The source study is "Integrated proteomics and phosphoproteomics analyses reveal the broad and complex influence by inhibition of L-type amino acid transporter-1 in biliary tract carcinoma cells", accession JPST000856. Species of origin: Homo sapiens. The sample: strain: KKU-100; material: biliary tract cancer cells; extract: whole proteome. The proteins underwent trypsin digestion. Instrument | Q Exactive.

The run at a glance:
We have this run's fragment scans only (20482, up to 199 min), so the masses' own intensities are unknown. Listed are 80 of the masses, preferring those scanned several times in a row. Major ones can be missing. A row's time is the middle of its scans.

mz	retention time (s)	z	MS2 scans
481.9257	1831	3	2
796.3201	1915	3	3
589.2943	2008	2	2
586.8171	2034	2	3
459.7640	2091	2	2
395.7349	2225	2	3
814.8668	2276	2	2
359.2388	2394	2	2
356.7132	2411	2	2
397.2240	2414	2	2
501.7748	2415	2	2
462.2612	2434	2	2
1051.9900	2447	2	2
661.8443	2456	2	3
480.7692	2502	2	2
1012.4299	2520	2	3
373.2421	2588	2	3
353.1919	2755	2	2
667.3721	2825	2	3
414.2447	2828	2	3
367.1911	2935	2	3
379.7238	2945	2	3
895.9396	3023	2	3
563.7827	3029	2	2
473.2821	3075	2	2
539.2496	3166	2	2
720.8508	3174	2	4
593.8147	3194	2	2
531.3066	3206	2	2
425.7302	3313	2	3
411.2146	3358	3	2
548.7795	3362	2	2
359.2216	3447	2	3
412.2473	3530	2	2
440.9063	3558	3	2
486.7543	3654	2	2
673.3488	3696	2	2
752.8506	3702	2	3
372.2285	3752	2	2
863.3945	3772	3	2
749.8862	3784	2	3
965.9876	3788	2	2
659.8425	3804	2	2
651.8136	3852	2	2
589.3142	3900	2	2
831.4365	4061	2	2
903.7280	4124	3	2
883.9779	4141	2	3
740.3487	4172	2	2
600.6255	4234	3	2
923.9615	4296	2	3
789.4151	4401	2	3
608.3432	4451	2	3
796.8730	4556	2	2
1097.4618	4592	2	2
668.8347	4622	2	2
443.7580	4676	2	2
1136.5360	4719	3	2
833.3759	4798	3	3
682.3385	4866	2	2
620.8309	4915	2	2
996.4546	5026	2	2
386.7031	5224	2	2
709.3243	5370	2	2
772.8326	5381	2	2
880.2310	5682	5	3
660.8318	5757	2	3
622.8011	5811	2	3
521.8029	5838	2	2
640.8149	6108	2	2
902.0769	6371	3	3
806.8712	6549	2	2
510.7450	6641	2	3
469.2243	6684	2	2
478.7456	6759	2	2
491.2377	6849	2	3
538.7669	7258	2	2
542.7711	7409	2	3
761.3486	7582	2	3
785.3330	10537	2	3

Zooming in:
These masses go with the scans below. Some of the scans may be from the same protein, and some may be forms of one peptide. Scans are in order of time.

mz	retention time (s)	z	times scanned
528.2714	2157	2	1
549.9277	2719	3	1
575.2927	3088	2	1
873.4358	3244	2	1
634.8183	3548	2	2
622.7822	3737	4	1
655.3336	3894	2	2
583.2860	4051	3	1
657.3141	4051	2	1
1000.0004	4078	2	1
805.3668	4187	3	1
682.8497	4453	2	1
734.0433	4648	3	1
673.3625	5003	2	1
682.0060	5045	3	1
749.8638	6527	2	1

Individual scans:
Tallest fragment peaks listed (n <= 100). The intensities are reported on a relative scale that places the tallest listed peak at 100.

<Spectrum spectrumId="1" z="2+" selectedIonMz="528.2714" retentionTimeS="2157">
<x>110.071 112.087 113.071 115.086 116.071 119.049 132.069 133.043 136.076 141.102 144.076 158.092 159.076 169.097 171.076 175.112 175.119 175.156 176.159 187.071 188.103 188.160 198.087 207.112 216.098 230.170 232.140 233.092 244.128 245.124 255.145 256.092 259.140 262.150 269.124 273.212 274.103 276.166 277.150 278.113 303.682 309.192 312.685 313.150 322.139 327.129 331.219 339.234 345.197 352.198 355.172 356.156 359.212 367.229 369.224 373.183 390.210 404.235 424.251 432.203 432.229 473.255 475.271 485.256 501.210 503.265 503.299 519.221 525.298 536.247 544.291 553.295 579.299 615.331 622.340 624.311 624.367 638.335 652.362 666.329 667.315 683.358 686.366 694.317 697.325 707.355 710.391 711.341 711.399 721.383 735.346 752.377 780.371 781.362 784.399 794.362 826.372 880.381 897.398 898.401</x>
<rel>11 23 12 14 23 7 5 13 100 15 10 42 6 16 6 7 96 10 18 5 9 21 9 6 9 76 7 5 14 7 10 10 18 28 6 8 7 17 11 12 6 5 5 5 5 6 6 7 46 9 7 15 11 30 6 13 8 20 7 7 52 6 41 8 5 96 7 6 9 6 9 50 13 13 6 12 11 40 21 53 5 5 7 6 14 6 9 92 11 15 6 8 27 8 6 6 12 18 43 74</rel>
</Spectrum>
Interpreted peaks: 175.12 -> y1, 276.17 -> y2, 390.21 -> y3, 624.31 -> y5, 711.34 -> y6, 345.20 -> b1, 432.23 -> b2, 503.27 -> b3, 666.33 -> b4, 780.37 -> b5, 158.09 -> y1-NH3, 259.14 -> y2-NH3, 373.18 -> y3-NH3, 536.25 -> y4-NH3, 694.32 -> y6-NH3, 485.26 -> b3-H2O, 404.24 -> a2, 475.27 -> a3, 638.34 -> a4, 752.38 -> a5, 159.08 -> internal-SA, 188.10 -> internal-NT-CO, 198.09 -> internal-NT-H2O, 216.10 -> internal-NT, 278.11 -> internal-YN, 322.14 -> internal-SAY, 112.09 -> R-NH3 immonium, 136.08 -> Y immonium, 230.17 -> cleaved tag
Top hit: [TMT6plex]-DSAYNTR - 0.99
From: Integrin alpha-1 (ITGA1, P56199)

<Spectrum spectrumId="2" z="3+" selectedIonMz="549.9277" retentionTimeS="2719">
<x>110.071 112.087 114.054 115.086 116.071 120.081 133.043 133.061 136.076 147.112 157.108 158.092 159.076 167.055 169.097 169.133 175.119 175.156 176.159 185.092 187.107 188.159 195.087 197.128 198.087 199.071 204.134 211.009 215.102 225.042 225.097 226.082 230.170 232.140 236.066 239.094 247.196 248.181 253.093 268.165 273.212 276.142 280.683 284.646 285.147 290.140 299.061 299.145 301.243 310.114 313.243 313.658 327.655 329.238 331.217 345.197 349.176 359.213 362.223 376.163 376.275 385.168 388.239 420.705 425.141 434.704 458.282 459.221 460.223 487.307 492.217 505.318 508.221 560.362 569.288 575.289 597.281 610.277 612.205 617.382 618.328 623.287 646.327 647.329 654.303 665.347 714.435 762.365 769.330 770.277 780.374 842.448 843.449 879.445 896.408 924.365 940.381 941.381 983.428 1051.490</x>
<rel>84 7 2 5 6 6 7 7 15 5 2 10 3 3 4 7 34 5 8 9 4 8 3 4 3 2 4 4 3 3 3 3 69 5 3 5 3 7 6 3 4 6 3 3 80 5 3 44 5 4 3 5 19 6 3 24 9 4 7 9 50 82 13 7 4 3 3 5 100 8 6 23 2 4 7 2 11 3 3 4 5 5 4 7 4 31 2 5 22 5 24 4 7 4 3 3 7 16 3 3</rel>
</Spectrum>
Interpreted peaks: 376.28 -> y1, 505.32 -> y2, 665.35 -> y3, 780.37 -> y4, 879.45 -> y5, 1051.49 -> y7, 345.20 -> b1, 460.22 -> b2, 597.28 -> b3, 299.15 -> b3 2+, 654.30 -> b4, 327.66 -> b4 2+, 769.33 -> b5, 385.17 -> b5 2+, 434.70 -> b6 2+, 983.43 -> b7, 492.22 -> b7 2+, 487.31 -> y2-H2O, 762.37 -> y4-H2O, 290.14 -> b3-H2O 2+, 376.16 -> b5-H2O 2+, 569.29 -> a3, 187.11 -> internal-DV-CO, 195.09 -> internal-HG, 215.10 -> internal-DV, 225.10 -> internal-DH-CO, 253.09 -> internal-DH, 310.11 -> internal-DHG, 425.14 -> internal-DHGD, 110.07 -> H immonium, 133.04 -> C(cam) immonium, 230.17 -> cleaved tag
Top hit: [TMT6plex]-DDHGDVDC[Carbamidomethyl]EK[TMT6plex] - 0.99
From: Phosphorylase b kinase regulatory subunit alpha, liver isoform (PHKA2, P46019)

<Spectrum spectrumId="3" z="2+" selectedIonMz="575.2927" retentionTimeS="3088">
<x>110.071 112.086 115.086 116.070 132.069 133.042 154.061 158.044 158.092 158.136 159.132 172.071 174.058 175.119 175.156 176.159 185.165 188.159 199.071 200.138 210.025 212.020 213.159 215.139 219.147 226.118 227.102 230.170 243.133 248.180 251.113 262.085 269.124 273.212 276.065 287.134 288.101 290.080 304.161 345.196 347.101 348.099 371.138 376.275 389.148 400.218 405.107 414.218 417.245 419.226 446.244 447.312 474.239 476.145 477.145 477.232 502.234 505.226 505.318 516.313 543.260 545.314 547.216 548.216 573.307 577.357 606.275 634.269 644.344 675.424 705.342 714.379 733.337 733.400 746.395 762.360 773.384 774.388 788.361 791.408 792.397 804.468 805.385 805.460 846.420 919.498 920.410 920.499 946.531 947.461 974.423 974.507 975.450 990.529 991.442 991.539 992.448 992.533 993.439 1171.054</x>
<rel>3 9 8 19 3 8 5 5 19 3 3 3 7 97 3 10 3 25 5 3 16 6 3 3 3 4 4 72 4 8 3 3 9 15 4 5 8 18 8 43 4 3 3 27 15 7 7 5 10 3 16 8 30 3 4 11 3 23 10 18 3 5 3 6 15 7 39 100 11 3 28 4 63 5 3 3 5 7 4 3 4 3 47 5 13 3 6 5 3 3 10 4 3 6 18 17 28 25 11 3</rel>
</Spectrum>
Interpreted peaks: 175.12 -> y1, 304.16 -> y2, 417.25 -> y3, 516.31 -> y4, 805.39 -> y6, 345.20 -> b1, 505.23 -> b2, 634.27 -> b3, 733.34 -> b4, 846.42 -> b5, 158.09 -> y1-NH3, 287.13 -> y2-NH3, 400.22 -> y3-NH3, 788.36 -> y6-NH3, 477.23 -> a2, 606.28 -> a3, 705.34 -> a4, 185.17 -> internal-VI-CO, 213.16 -> internal-VI, 215.14 -> internal-IE-CO, 243.13 -> internal-IE, 262.09 -> internal-C[Carbamidomethyl]E-CO, 290.08 -> internal-C[Carbamidomethyl]E, 371.14 -> internal-C[Carbamidomethyl]EV-H2O, 389.15 -> internal-C[Carbamidomethyl]EV, 502.23 -> internal-C[Carbamidomethyl]EVI, 112.09 -> R-NH3 immonium, 133.04 -> C(cam) immonium, 230.17 -> cleaved tag
Top hit: [TMT6plex]-DC[Carbamidomethyl]EVIER - 0.99
From: Dynamin-1-like protein (DNM1L, O00429)

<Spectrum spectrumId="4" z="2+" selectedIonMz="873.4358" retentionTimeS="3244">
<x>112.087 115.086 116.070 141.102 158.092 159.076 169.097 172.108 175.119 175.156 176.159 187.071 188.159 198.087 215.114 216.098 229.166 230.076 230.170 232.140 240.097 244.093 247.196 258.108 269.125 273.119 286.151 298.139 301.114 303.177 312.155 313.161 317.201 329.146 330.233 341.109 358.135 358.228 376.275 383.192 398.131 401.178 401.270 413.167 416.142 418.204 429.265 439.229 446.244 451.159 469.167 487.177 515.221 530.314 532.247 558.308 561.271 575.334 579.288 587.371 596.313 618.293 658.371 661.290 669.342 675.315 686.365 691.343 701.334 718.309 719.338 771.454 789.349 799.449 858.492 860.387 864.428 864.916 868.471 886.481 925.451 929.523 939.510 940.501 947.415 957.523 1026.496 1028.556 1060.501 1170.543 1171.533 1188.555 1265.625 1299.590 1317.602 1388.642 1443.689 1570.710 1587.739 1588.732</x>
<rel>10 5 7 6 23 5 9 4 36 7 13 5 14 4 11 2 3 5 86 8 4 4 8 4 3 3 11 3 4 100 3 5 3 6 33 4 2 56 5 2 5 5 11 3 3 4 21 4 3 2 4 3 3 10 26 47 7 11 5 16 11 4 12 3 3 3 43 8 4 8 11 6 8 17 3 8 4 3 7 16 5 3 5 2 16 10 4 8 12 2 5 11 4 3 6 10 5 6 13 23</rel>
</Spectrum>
Interpreted peaks: 175.12 -> y1, 232.14 -> y2, 303.18 -> y3, 418.20 -> y4, 532.25 -> y6, 661.29 -> y7, 718.31 -> y8, 789.35 -> y9, 860.39 -> y10, 947.42 -> y11, 1060.50 -> y12, 1188.56 -> y13, 1317.60 -> y14, 1388.64 -> y15, 358.23 -> b1, 429.27 -> b2, 558.31 -> b3, 686.37 -> b4, 799.45 -> b5, 886.48 -> b6, 957.52 -> b7, 1028.56 -> b8, 1443.69 -> b13, 158.09 -> y1-NH3, 215.11 -> y2-NH3, 286.15 -> y3-NH3, 401.18 -> y4-NH3, 515.22 -> y6-NH3, 1170.54 -> y13-H2O, 1171.53 -> y13-NH3, 1299.59 -> y14-H2O, 669.34 -> b4-NH3, 868.47 -> b6-H2O, 939.51 -> b7-H2O, 940.50 -> b7-NH3, 330.23 -> a1, 401.27 -> a2, 530.31 -> a3, 658.37 -> a4, 771.45 -> a5, 858.49 -> a6, 929.52 -> a7, 864.43 -> prec-H2O 2+, 864.92 -> prec-NH3 2+, 159.08 -> internal-SA, 187.07 -> internal-GE, 230.08 -> internal-GGD, 240.10 -> internal-EQ-H2O, 244.09 -> internal-GEG, 258.11 -> internal-EQ, 301.11 -> internal-GEGG, 329.15 -> internal-AEQ, 112.09 -> R-NH3 immonium, 230.17 -> cleaved tag
Top hit: [TMT6plex]-QAEQLSAAGEGGDAGR - 0.99
From: RNA-binding protein PNO1 (PNO1, Q9NRX1)

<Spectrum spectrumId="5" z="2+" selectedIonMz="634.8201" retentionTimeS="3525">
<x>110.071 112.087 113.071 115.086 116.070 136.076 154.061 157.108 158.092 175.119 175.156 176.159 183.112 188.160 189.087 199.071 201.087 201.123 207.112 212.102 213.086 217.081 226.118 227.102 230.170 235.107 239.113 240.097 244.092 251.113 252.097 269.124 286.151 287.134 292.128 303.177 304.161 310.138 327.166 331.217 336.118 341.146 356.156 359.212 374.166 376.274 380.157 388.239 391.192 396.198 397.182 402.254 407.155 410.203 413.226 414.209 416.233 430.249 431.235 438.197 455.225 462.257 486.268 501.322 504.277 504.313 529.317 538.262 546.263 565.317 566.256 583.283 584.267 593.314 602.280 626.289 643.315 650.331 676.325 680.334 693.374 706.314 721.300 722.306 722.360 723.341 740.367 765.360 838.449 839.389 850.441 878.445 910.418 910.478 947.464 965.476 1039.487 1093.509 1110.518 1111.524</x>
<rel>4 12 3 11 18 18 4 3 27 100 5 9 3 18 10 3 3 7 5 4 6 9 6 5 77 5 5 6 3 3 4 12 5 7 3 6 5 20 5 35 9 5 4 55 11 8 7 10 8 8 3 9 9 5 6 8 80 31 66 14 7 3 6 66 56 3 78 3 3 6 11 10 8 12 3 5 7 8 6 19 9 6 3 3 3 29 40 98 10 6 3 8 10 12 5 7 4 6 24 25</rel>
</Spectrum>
Interpreted peaks: 175.12 -> y1, 304.16 -> y2, 391.19 -> y3, 504.28 -> y4, 676.33 -> y6, 839.39 -> y7, 910.42 -> y8, 359.21 -> b1, 430.25 -> b2, 593.31 -> b3, 650.33 -> b4, 765.36 -> b5, 878.45 -> b6, 965.48 -> b7, 157.11 -> y1-H2O, 158.09 -> y1-NH3, 286.15 -> y2-H2O, 287.13 -> y2-NH3, 374.17 -> y3-NH3, 486.27 -> y4-H2O, 602.28 -> y5-NH3, 947.46 -> b7-H2O, 331.22 -> a1, 402.25 -> a2, 565.32 -> a3, 292.13 -> internal-AYG, 336.12 -> internal-YGD, 407.16 -> internal-AYGD, 112.09 -> R-NH3 immonium, 136.08 -> Y immonium, 230.17 -> cleaved tag
Top hit: [TMT6plex]-EAYGDISER - 0.99
From: Polypeptide N-acetylgalactosaminyltransferase 4 (GALNT4, Q8N4A0)
Probable co-eluting peptide: [TMT6plex]-EGIPPDQQR/2 at m/z 634.84, with 303.18 -> y2, 416.23 -> b2, 431.24 -> y3, 529.32 -> b3, 546.26 -> y4, 643.32 -> y5, 740.37 -> y6, 838.45 -> b6, 910.48 -> y8

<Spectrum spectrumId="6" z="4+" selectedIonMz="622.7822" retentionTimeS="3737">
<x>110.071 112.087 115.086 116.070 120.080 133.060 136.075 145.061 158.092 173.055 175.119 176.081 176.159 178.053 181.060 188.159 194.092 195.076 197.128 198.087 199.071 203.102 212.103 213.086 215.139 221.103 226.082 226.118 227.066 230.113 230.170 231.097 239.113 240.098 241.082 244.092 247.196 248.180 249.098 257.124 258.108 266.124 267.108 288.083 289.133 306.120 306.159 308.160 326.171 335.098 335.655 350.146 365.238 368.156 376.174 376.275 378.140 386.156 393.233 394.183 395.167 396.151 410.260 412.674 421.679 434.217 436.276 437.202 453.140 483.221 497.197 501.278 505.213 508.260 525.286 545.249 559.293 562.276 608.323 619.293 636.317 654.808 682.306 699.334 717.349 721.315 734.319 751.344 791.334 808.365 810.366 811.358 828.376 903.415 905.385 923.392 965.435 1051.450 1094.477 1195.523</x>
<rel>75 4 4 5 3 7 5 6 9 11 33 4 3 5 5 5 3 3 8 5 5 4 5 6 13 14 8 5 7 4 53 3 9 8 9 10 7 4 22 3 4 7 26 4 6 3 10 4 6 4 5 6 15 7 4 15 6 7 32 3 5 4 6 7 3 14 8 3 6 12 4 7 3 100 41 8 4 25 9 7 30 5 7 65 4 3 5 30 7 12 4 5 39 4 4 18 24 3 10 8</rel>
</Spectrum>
Interpreted peaks: 175.12 -> y1, 306.16 -> y2, 434.22 -> y3, 562.28 -> y4, 699.33 -> y5, 828.38 -> y6, 965.44 -> y7, 483.22 -> y7 2+, 1094.48 -> y8, 1195.52 -> y9, 654.81 -> y10 2+, 393.23 -> b1, 508.26 -> b2, 636.32 -> b3, 751.34 -> b4, 808.37 -> b5, 923.39 -> b6, 1051.45 -> b7, 158.09 -> y1-NH3, 289.13 -> y2-NH3, 545.25 -> y4-NH3, 682.31 -> y5-NH3, 810.37 -> y6-H2O, 619.29 -> b3-NH3, 734.32 -> b4-NH3, 791.33 -> b5-NH3, 905.39 -> b6-H2O, 365.24 -> a1, 608.32 -> a3, 145.06 -> internal-DG-CO, 173.06 -> internal-DG, 197.13 -> internal-LT-H2O, 203.10 -> internal-TE-CO, 213.09 -> internal-TE-H2O, 215.14 -> internal-LT, 230.11 -> internal-QE-CO, 231.10 -> internal-TE, 239.11 -> internal-EH-CO, 240.10 -> internal-QE-H2O, 244.09 -> internal-DQ, 249.10 -> internal-EH-H2O, 257.12 -> internal-QQ, 258.11 -> internal-QE, 266.12 -> internal-HQ, 267.11 -> internal-EH, 288.08 -> internal-DGD, 350.15 -> internal-TEH-H2O, 368.16 -> internal-TEH, 378.14 -> internal-EHE-H2O, 394.18 -> internal-HQQ, 395.17 -> internal-EHQ, 396.15 -> internal-EHE, 497.20 -> internal-TEHE, 110.07 -> H immonium, 112.09 -> R-NH3 immonium, 136.08 -> Y immonium, 230.17 -> cleaved tag
Top hit: [TMT6plex]-YDQDGDQELTEHEHQQMR - 0.99
From: Polycystin-2 (PKD2, Q13563)

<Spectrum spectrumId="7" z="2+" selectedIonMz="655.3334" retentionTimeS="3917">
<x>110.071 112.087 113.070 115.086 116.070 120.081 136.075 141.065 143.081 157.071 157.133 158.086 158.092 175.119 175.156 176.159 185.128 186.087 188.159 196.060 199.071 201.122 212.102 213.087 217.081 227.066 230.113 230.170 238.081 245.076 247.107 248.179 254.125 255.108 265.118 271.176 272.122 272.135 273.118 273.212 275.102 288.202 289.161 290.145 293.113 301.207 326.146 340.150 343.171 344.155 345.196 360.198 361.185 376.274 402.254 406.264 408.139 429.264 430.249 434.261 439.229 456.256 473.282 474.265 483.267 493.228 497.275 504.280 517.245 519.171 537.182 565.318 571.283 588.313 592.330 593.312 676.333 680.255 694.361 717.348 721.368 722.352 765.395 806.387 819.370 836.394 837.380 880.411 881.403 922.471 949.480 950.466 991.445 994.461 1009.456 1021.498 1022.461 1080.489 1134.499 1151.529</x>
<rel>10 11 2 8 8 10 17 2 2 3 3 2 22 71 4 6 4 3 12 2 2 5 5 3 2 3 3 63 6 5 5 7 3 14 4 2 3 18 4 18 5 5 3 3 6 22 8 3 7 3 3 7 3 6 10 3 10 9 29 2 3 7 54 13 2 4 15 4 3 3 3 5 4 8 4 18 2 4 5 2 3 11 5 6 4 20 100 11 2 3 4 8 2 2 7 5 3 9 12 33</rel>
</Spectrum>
Interpreted peaks: 175.12 -> y1, 289.16 -> y2, 360.20 -> y3, 473.28 -> y4, 588.31 -> y5, 717.35 -> y6, 880.41 -> y7, 1009.46 -> y8, 301.21 -> b1, 430.25 -> b2, 593.31 -> b3, 722.35 -> b4, 837.38 -> b5, 950.47 -> b6, 1021.50 -> b7, 158.09 -> y1-NH3, 272.14 -> y2-NH3, 343.17 -> y3-NH3, 456.26 -> y4-NH3, 571.28 -> y5-NH3, 991.45 -> y8-H2O, 819.37 -> b5-H2O, 273.21 -> a1, 402.25 -> a2, 565.32 -> a3, 694.36 -> a4, 922.47 -> a6, 157.13 -> internal-IA-CO, 185.13 -> internal-IA, 186.09 -> internal-AN, 217.08 -> internal-ED-CO, 227.07 -> internal-ED-H2O, 245.08 -> internal-ED, 265.12 -> internal-Q[Deamidated]Y-CO, 293.11 -> internal-Q[Deamidated]Y, 408.14 -> internal-YED, 537.18 -> internal-Q[Deamidated]YED, 112.09 -> R-NH3 immonium, 136.08 -> Y immonium, 230.17 -> cleaved tag
Top hit: [TMT6plex]-AQ[Deamidated]YEDIANR - 0.99
From: Keratin, type II cytoskeletal 8 (KRT8, P05787) (or a close relative)

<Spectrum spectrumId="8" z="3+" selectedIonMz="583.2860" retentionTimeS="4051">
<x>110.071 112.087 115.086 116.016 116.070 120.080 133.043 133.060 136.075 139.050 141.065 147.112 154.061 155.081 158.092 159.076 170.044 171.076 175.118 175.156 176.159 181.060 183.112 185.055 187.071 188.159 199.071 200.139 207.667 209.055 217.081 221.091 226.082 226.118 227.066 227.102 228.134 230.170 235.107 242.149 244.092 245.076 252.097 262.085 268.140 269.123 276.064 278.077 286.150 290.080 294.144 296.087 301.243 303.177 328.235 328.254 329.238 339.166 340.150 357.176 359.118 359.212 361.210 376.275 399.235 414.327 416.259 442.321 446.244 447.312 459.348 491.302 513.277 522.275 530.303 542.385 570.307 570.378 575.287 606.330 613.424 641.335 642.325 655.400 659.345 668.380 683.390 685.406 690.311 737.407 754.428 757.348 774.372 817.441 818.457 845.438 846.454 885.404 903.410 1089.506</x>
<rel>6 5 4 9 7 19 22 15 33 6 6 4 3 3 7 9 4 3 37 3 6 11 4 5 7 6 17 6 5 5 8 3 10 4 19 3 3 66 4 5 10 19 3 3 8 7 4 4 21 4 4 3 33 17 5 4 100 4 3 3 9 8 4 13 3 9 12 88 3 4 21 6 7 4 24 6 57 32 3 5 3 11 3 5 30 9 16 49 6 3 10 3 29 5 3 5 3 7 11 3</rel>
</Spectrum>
Interpreted peaks: 175.12 -> y1, 303.18 -> y2, 416.26 -> y3, 530.30 -> y4, 659.35 -> y5, 774.37 -> y6, 903.41 -> y7, 329.24 -> b1, 442.32 -> b2, 570.38 -> b3, 685.41 -> b4, 845.44 -> b5, 1089.51 -> b7, 158.09 -> y1-NH3, 286.15 -> y2-NH3, 399.24 -> y3-NH3, 513.28 -> y4-NH3, 641.34 -> y5-H2O, 642.33 -> y5-NH3, 757.35 -> y6-NH3, 885.40 -> y7-H2O, 668.38 -> b4-NH3, 301.24 -> a1, 414.33 -> a2, 542.39 -> a3, 817.44 -> a5, 200.14 -> internal-NI-CO, 217.08 -> internal-ED-CO, 227.07 -> internal-ED-H2O, 228.13 -> internal-NI, 242.15 -> internal-IQ, 244.09 -> internal-QD, 245.08 -> internal-ED, 262.09 -> internal-C[Carbamidomethyl]E-CO, 276.06 -> internal-DC[Carbamidomethyl], 290.08 -> internal-C[Carbamidomethyl]E, 357.18 -> internal-IQD, 359.12 -> internal-DEN, 112.09 -> R-NH3 immonium, 133.04 -> C(cam) immonium, 230.17 -> cleaved tag
Top hit: [TMT6plex]-VIQDC[Carbamidomethyl]EDENIQR - 0.99
From: Integrin alpha-1 (ITGA1, P56199)

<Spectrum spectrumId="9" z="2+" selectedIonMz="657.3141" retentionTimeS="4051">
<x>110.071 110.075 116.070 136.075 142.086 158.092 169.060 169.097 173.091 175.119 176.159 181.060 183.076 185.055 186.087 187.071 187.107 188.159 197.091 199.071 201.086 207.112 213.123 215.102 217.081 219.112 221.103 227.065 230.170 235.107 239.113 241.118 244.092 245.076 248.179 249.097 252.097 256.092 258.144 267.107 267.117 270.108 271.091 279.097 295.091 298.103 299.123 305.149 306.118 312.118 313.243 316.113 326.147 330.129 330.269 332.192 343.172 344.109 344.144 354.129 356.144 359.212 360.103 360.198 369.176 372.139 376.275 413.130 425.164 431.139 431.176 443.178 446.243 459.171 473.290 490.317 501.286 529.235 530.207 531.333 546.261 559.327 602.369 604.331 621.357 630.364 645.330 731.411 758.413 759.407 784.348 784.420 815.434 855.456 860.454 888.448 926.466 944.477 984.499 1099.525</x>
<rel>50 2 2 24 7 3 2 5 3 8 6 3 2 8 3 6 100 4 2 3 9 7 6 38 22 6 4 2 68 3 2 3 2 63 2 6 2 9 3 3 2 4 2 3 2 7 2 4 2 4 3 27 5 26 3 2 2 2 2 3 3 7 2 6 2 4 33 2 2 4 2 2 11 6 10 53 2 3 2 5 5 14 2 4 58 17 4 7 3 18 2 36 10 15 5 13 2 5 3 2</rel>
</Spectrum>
Interpreted peaks: 376.28 -> y1, 490.32 -> y2, 621.36 -> y3, 784.42 -> y4, 855.46 -> y5, 984.50 -> y6, 1099.53 -> y7, 215.10 -> b2, 330.13 -> b3, 459.17 -> b4, 530.21 -> b5, 473.29 -> y2-NH3, 604.33 -> y3-NH3, 197.09 -> b2-H2O, 312.12 -> b3-H2O, 187.11 -> a2, 431.18 -> a4, 173.09 -> internal-EA-CO, 183.08 -> internal-EA-H2O, 201.09 -> internal-EA, 207.11 -> internal-AY-CO, 217.08 -> internal-DE-CO, 227.07 -> internal-DE-H2O, 235.11 -> internal-AY, 245.08 -> internal-DE, 298.10 -> internal-DEA-H2O, 316.11 -> internal-DEA, 344.14 -> internal-VDE, 136.08 -> Y immonium, 230.17 -> cleaved tag
Top hit: DVDEAYMNK[TMT6plex] - 0.99
From: Keratin, type II cytoskeletal 8 (KRT8, P05787) (or a close relative)

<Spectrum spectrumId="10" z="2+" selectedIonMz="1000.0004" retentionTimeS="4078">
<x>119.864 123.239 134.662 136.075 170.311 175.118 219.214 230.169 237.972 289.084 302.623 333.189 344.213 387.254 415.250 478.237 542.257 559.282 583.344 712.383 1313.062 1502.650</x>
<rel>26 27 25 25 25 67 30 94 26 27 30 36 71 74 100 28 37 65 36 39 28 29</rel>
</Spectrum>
Interpreted peaks: 175.12 -> y1, 333.19 -> y3, 559.28 -> y5, 344.21 -> b2, 415.25 -> b3, 583.34 -> b5, 712.38 -> b6, 542.26 -> y5-NH3, 387.25 -> a3, 230.17 -> cleaved tag
Top hit: [TMT6plex]-GGAPAEGEGAAETLPEASR - 0.90
From: DNA (cytosine-5)-methyltransferase 3A (DNMT3A, Q9Y6K1)

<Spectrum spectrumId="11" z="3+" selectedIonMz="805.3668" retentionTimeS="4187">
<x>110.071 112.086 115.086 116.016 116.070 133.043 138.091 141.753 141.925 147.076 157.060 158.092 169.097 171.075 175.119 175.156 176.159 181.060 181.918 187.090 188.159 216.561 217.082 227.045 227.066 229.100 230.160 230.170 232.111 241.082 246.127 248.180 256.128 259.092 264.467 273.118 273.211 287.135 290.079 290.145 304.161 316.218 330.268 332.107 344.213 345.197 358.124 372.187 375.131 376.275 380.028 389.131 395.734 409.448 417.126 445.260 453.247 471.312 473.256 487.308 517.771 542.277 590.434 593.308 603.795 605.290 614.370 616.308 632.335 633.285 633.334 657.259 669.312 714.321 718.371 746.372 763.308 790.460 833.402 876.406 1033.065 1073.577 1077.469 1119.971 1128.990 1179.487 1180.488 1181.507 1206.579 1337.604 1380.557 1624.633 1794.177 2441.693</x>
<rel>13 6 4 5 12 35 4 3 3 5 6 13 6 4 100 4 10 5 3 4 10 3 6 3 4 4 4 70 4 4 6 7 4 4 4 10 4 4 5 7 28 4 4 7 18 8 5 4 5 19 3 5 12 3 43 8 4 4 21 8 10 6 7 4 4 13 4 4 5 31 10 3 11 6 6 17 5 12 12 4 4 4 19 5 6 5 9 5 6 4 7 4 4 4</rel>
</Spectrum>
Interpreted peaks: 175.12 -> y1, 304.16 -> y2, 790.46 -> y4, 395.73 -> y4 2+, 453.25 -> y5 2+, 517.77 -> y6 2+, 1206.58 -> y8, 603.80 -> y8 2+, 669.31 -> y9 2+, 344.21 -> b1, 473.26 -> b2, 633.29 -> b3, 746.37 -> b4, 833.40 -> b5, 1077.47 -> b7, 1380.56 -> b10, 1624.63 -> b12, 158.09 -> y1-NH3, 287.14 -> y2-NH3, 316.22 -> a1, 445.26 -> a2, 605.29 -> a3, 718.37 -> a4, 217.08 -> internal-SE, 241.08 -> internal-EE-H2O, 259.09 -> internal-EE, 290.08 -> internal-EC[Carbamidomethyl], 332.11 -> internal-SED, 417.13 -> internal-GDED, 487.31 -> internal-K[TMT6plex]E, 112.09 -> R-NH3 immonium, 133.04 -> C(cam) immonium, 230.17 -> cleaved tag
Top hit: [TMT6plex]-NEC[Carbamidomethyl]ISEDMGDEDK[TMT6plex]EER - 0.99
From: BRCA1-A complex subunit RAP80 (UIMC1, Q96RL1)

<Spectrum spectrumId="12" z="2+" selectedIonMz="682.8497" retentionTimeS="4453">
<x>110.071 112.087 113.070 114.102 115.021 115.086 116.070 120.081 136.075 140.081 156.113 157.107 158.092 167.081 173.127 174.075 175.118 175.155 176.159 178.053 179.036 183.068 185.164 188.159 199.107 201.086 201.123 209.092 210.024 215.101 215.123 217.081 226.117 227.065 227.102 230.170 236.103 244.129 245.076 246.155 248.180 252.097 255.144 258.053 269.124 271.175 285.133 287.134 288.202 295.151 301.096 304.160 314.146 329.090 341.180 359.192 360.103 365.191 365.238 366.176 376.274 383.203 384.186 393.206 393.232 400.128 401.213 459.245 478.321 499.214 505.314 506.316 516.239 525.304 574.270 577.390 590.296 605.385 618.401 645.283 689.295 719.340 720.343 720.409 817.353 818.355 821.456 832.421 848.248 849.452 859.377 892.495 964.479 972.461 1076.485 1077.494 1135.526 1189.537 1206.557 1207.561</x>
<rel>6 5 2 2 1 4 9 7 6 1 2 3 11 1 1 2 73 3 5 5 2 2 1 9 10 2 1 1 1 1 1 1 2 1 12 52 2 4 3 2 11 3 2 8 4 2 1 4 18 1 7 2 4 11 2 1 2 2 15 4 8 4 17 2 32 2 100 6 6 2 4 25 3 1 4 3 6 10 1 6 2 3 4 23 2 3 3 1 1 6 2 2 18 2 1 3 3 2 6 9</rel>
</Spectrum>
Interpreted peaks: 175.12 -> y1, 304.16 -> y2, 401.21 -> y3, 516.24 -> y4, 645.28 -> y5, 859.38 -> y7, 972.46 -> y8, 393.23 -> b1, 506.32 -> b2, 605.39 -> b3, 720.41 -> b4, 849.45 -> b5, 964.48 -> b6, 157.11 -> y1-H2O, 158.09 -> y1-NH3, 287.13 -> y2-NH3, 383.20 -> y3-H2O, 384.19 -> y3-NH3, 499.21 -> y4-NH3, 365.24 -> a1, 478.32 -> a2, 577.39 -> a3, 821.46 -> a5, 199.11 -> internal-PE-CO, 209.09 -> internal-PE-H2O, 215.10 -> internal-VD, 217.08 -> internal-DE-CO, 227.07 -> internal-DE-H2O, 227.10 -> internal-PE, 245.08 -> internal-DE, 360.10 -> internal-DED, 112.09 -> R-NH3 immonium, 136.08 -> Y immonium, 230.17 -> cleaved tag
Top hit: [TMT6plex]-YLVDEDPER - 0.99
From: Carbohydrate sulfotransferase 14 (CHST14, Q8NCH0)

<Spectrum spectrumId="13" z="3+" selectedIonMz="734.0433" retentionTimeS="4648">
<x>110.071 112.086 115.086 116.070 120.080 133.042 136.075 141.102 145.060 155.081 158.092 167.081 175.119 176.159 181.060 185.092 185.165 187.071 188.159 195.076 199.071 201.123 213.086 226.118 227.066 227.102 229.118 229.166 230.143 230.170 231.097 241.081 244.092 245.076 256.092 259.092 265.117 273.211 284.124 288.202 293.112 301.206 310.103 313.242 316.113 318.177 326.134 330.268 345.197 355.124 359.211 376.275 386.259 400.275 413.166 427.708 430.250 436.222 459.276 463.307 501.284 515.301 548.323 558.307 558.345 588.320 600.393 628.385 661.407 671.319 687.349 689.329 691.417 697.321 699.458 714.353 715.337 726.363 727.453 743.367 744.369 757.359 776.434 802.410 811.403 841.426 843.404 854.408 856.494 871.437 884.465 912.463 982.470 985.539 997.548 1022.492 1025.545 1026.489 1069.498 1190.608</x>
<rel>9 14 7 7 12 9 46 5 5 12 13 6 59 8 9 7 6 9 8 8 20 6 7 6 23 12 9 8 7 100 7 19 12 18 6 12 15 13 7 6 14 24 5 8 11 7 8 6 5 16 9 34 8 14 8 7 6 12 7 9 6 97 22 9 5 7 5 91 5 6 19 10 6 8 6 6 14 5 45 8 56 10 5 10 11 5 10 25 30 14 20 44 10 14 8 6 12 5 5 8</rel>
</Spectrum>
Interpreted peaks: 175.12 -> y1, 459.28 -> y3, 230.14 -> y3 2+, 588.32 -> y4, 871.44 -> y7, 436.22 -> y7 2+, 843.40 -> y15 2+, 301.21 -> b1, 400.28 -> b2, 515.30 -> b3, 628.39 -> b4, 727.45 -> b5, 856.49 -> b6, 985.54 -> b7, 158.09 -> y1-NH3, 757.36 -> y6-NH3, 854.41 -> y7-NH3, 427.71 -> y7-NH3 2+, 982.47 -> y9-NH3, 1069.50 -> y10-NH3, 273.21 -> a1, 600.39 -> a4, 699.46 -> a5, 226.12 -> internal-GAP, 284.12 -> internal-PGE, 316.11 -> internal-GEE, 413.17 -> internal-PGEE, 697.32 -> internal-PGEEQR, 112.09 -> R-NH3 immonium, 230.17 -> cleaved tag
Top hit: [TMT6plex]-AVDLVEEESGAPGEEQRR - 0.99
From: Pre-mRNA-splicing factor ATP-dependent RNA helicase DHX16 (DHX16, O60231)

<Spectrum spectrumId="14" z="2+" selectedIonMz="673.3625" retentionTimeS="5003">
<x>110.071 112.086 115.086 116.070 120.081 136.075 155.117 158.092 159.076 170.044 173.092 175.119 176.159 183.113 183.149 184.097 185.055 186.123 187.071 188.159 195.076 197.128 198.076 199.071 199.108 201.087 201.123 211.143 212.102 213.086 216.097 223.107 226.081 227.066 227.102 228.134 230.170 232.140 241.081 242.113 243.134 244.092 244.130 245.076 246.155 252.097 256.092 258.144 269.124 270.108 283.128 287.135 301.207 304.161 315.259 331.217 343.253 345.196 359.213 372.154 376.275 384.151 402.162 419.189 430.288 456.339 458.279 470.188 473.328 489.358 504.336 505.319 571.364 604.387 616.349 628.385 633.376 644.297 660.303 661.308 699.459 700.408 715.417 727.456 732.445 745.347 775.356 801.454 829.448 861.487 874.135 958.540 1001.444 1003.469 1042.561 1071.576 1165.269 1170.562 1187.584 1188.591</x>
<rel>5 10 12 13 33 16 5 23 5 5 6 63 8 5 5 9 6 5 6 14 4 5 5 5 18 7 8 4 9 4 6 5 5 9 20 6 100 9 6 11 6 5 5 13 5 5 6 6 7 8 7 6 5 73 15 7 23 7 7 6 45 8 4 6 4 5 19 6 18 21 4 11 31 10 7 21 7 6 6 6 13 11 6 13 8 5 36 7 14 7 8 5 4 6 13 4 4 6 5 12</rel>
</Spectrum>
Interpreted peaks: 175.12 -> y1, 304.16 -> y2, 419.19 -> y3, 775.36 -> y7, 1003.47 -> y9, 343.25 -> b1, 456.34 -> b2, 571.36 -> b3, 628.39 -> b4, 727.46 -> b5, 1042.56 -> b8, 158.09 -> y1-NH3, 287.14 -> y2-NH3, 402.16 -> y3-NH3, 315.26 -> a1, 699.46 -> a5, 228.13 -> internal-GVA, 112.09 -> R-NH3 immonium, 230.17 -> cleaved tag
Top hit: [TMT6plex]-LLDGVAEDER - 0.99
From: Polycystin-2 (PKD2, Q13563)

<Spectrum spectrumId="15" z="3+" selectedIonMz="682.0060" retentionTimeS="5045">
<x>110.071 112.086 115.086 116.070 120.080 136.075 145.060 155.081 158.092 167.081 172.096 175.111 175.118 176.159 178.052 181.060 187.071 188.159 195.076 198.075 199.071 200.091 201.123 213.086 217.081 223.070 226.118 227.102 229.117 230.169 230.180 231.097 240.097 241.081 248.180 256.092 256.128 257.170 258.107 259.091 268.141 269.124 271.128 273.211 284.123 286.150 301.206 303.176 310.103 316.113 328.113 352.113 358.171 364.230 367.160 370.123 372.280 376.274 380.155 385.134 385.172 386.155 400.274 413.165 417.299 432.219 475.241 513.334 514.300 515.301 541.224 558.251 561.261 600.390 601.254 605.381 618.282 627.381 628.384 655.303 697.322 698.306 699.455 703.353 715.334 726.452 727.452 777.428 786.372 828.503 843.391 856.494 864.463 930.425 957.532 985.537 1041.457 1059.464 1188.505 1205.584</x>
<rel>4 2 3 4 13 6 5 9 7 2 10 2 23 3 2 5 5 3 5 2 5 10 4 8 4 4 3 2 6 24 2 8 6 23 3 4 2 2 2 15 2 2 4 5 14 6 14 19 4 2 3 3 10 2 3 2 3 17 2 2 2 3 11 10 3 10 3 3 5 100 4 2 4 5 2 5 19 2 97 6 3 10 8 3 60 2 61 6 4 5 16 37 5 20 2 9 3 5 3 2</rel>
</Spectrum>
Against scan 13, this peptide measures about 156.11 Da lighter. Recurring here: scan 13's b1, b2, b3, b4, b5, b6, b7 and y1. Moved by the same mass, divided by the ion's charge: that scan's y4 to 432.22 (y3 here), y7 to 715.33 (y6 here), y7 2+ to 358.17 (y6 2+ here).
Interpreted peaks: 175.12 -> y1, 303.18 -> y2, 432.22 -> y3, 561.26 -> y4, 618.28 -> y5, 715.33 -> y6, 358.17 -> y6 2+, 786.37 -> y7, 843.39 -> y8, 930.43 -> y9, 1059.46 -> y10, 1188.51 -> y11, 301.21 -> b1, 400.27 -> b2, 515.30 -> b3, 628.38 -> b4, 727.45 -> b5, 856.49 -> b6, 985.54 -> b7, 158.09 -> y1-NH3, 286.15 -> y2-NH3, 601.25 -> y5-NH3, 697.32 -> y6-H2O, 698.31 -> y6-NH3, 385.17 -> y7-NH3 2+, 1041.46 -> y10-H2O, 273.21 -> a1, 372.28 -> a2, 600.39 -> a4, 699.46 -> a5, 828.50 -> a6, 145.06 -> internal-SG, 155.08 -> internal-PG, 187.07 -> internal-GE, 199.07 -> internal-ES-H2O, 201.12 -> internal-DL-CO, 217.08 -> internal-ES, 226.12 -> internal-GAP, 229.12 -> internal-DL, 231.10 -> internal-EE-CO, 240.10 -> internal-EQ-H2O, 241.08 -> internal-EE-H2O, 258.11 -> internal-EQ, 259.09 -> internal-EE, 284.12 -> internal-PGE, 316.11 -> internal-GEE, 413.17 -> internal-PGEE, 541.22 -> internal-PGEEQ, 112.09 -> R-NH3 immonium, 230.17 -> cleaved tag
Top hit: [TMT6plex]-AVDLVEEESGAPGEEQR - 0.99
From: Pre-mRNA-splicing factor ATP-dependent RNA helicase DHX16 (DHX16, O60231)

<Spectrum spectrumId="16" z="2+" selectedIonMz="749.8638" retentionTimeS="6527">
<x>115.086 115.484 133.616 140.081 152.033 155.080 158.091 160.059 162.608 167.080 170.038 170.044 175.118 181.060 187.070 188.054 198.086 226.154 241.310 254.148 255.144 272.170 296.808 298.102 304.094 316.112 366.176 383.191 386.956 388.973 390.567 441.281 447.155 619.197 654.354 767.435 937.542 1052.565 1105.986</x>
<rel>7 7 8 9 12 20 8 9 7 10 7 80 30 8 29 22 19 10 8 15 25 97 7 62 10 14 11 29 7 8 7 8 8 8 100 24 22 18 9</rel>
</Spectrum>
Interpreted peaks: -
Top hit: unknown

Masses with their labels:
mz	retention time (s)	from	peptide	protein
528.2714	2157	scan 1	[TMT6plex]-DSAYNTR	ITGA1
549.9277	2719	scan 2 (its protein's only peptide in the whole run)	[TMT6plex]-DDHGDVDC[Carbamidomethyl]EK[TMT6plex]	PHKA2 (rests on one peptide)
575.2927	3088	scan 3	[TMT6plex]-DC[Carbamidomethyl]EVIER	DNM1L
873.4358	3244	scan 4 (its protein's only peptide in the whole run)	[TMT6plex]-QAEQLSAAGEGGDAGR	PNO1 (rests on one peptide)
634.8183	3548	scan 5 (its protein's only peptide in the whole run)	[TMT6plex]-EAYGDISER	GALNT4 (rests on one peptide)
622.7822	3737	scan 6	[TMT6plex]-YDQDGDQELTEHEHQQMR	PKD2
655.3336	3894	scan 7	[TMT6plex]-AQ[Deamidated]YEDIANR	KRT8 (or a close relative)
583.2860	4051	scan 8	[TMT6plex]-VIQDC[Carbamidomethyl]EDENIQR	ITGA1
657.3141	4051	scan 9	DVDEAYMNK[TMT6plex]	KRT8 (or a close relative)
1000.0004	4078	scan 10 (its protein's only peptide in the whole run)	[TMT6plex]-GGAPAEGEGAAETLPEASR	DNMT3A (rests on one peptide)
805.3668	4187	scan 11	[TMT6plex]-NEC[Carbamidomethyl]ISEDMGDEDK[TMT6plex]EER	UIMC1
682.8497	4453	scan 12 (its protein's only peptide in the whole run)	[TMT6plex]-YLVDEDPER	CHST14 (rests on one peptide)
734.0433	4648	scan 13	[TMT6plex]-AVDLVEEESGAPGEEQRR	DHX16
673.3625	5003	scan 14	[TMT6plex]-LLDGVAEDER	PKD2
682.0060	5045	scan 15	[TMT6plex]-AVDLVEEESGAPGEEQR	DHX16
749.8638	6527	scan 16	unknown	-

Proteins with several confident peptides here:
- Scans 1 and 8: 2 peptides of Integrin alpha-1 (ITGA1, P56199). These scans cover residues 293-304 and 850-856 of its 1179 residues.
- Scans 6 and 14: 2 peptides of Polycystin-2 (PKD2, Q13563). These scans cover residues 762-779 and 884-893 of its 968 residues.
- Scans 7 and 9: 2 peptides of Keratin, type II cytoskeletal 8 (KRT8, P05787). These scans cover residues 199-207 and 265-273 of its 483 residues. 1 of the peptides could also come from a close relative.
- Scans 13 and 15: 2 peptides of Pre-mRNA-splicing factor ATP-dependent RNA helicase DHX16 (DHX16, O60231). These scans cover residues 311-328 of its 1041 residues.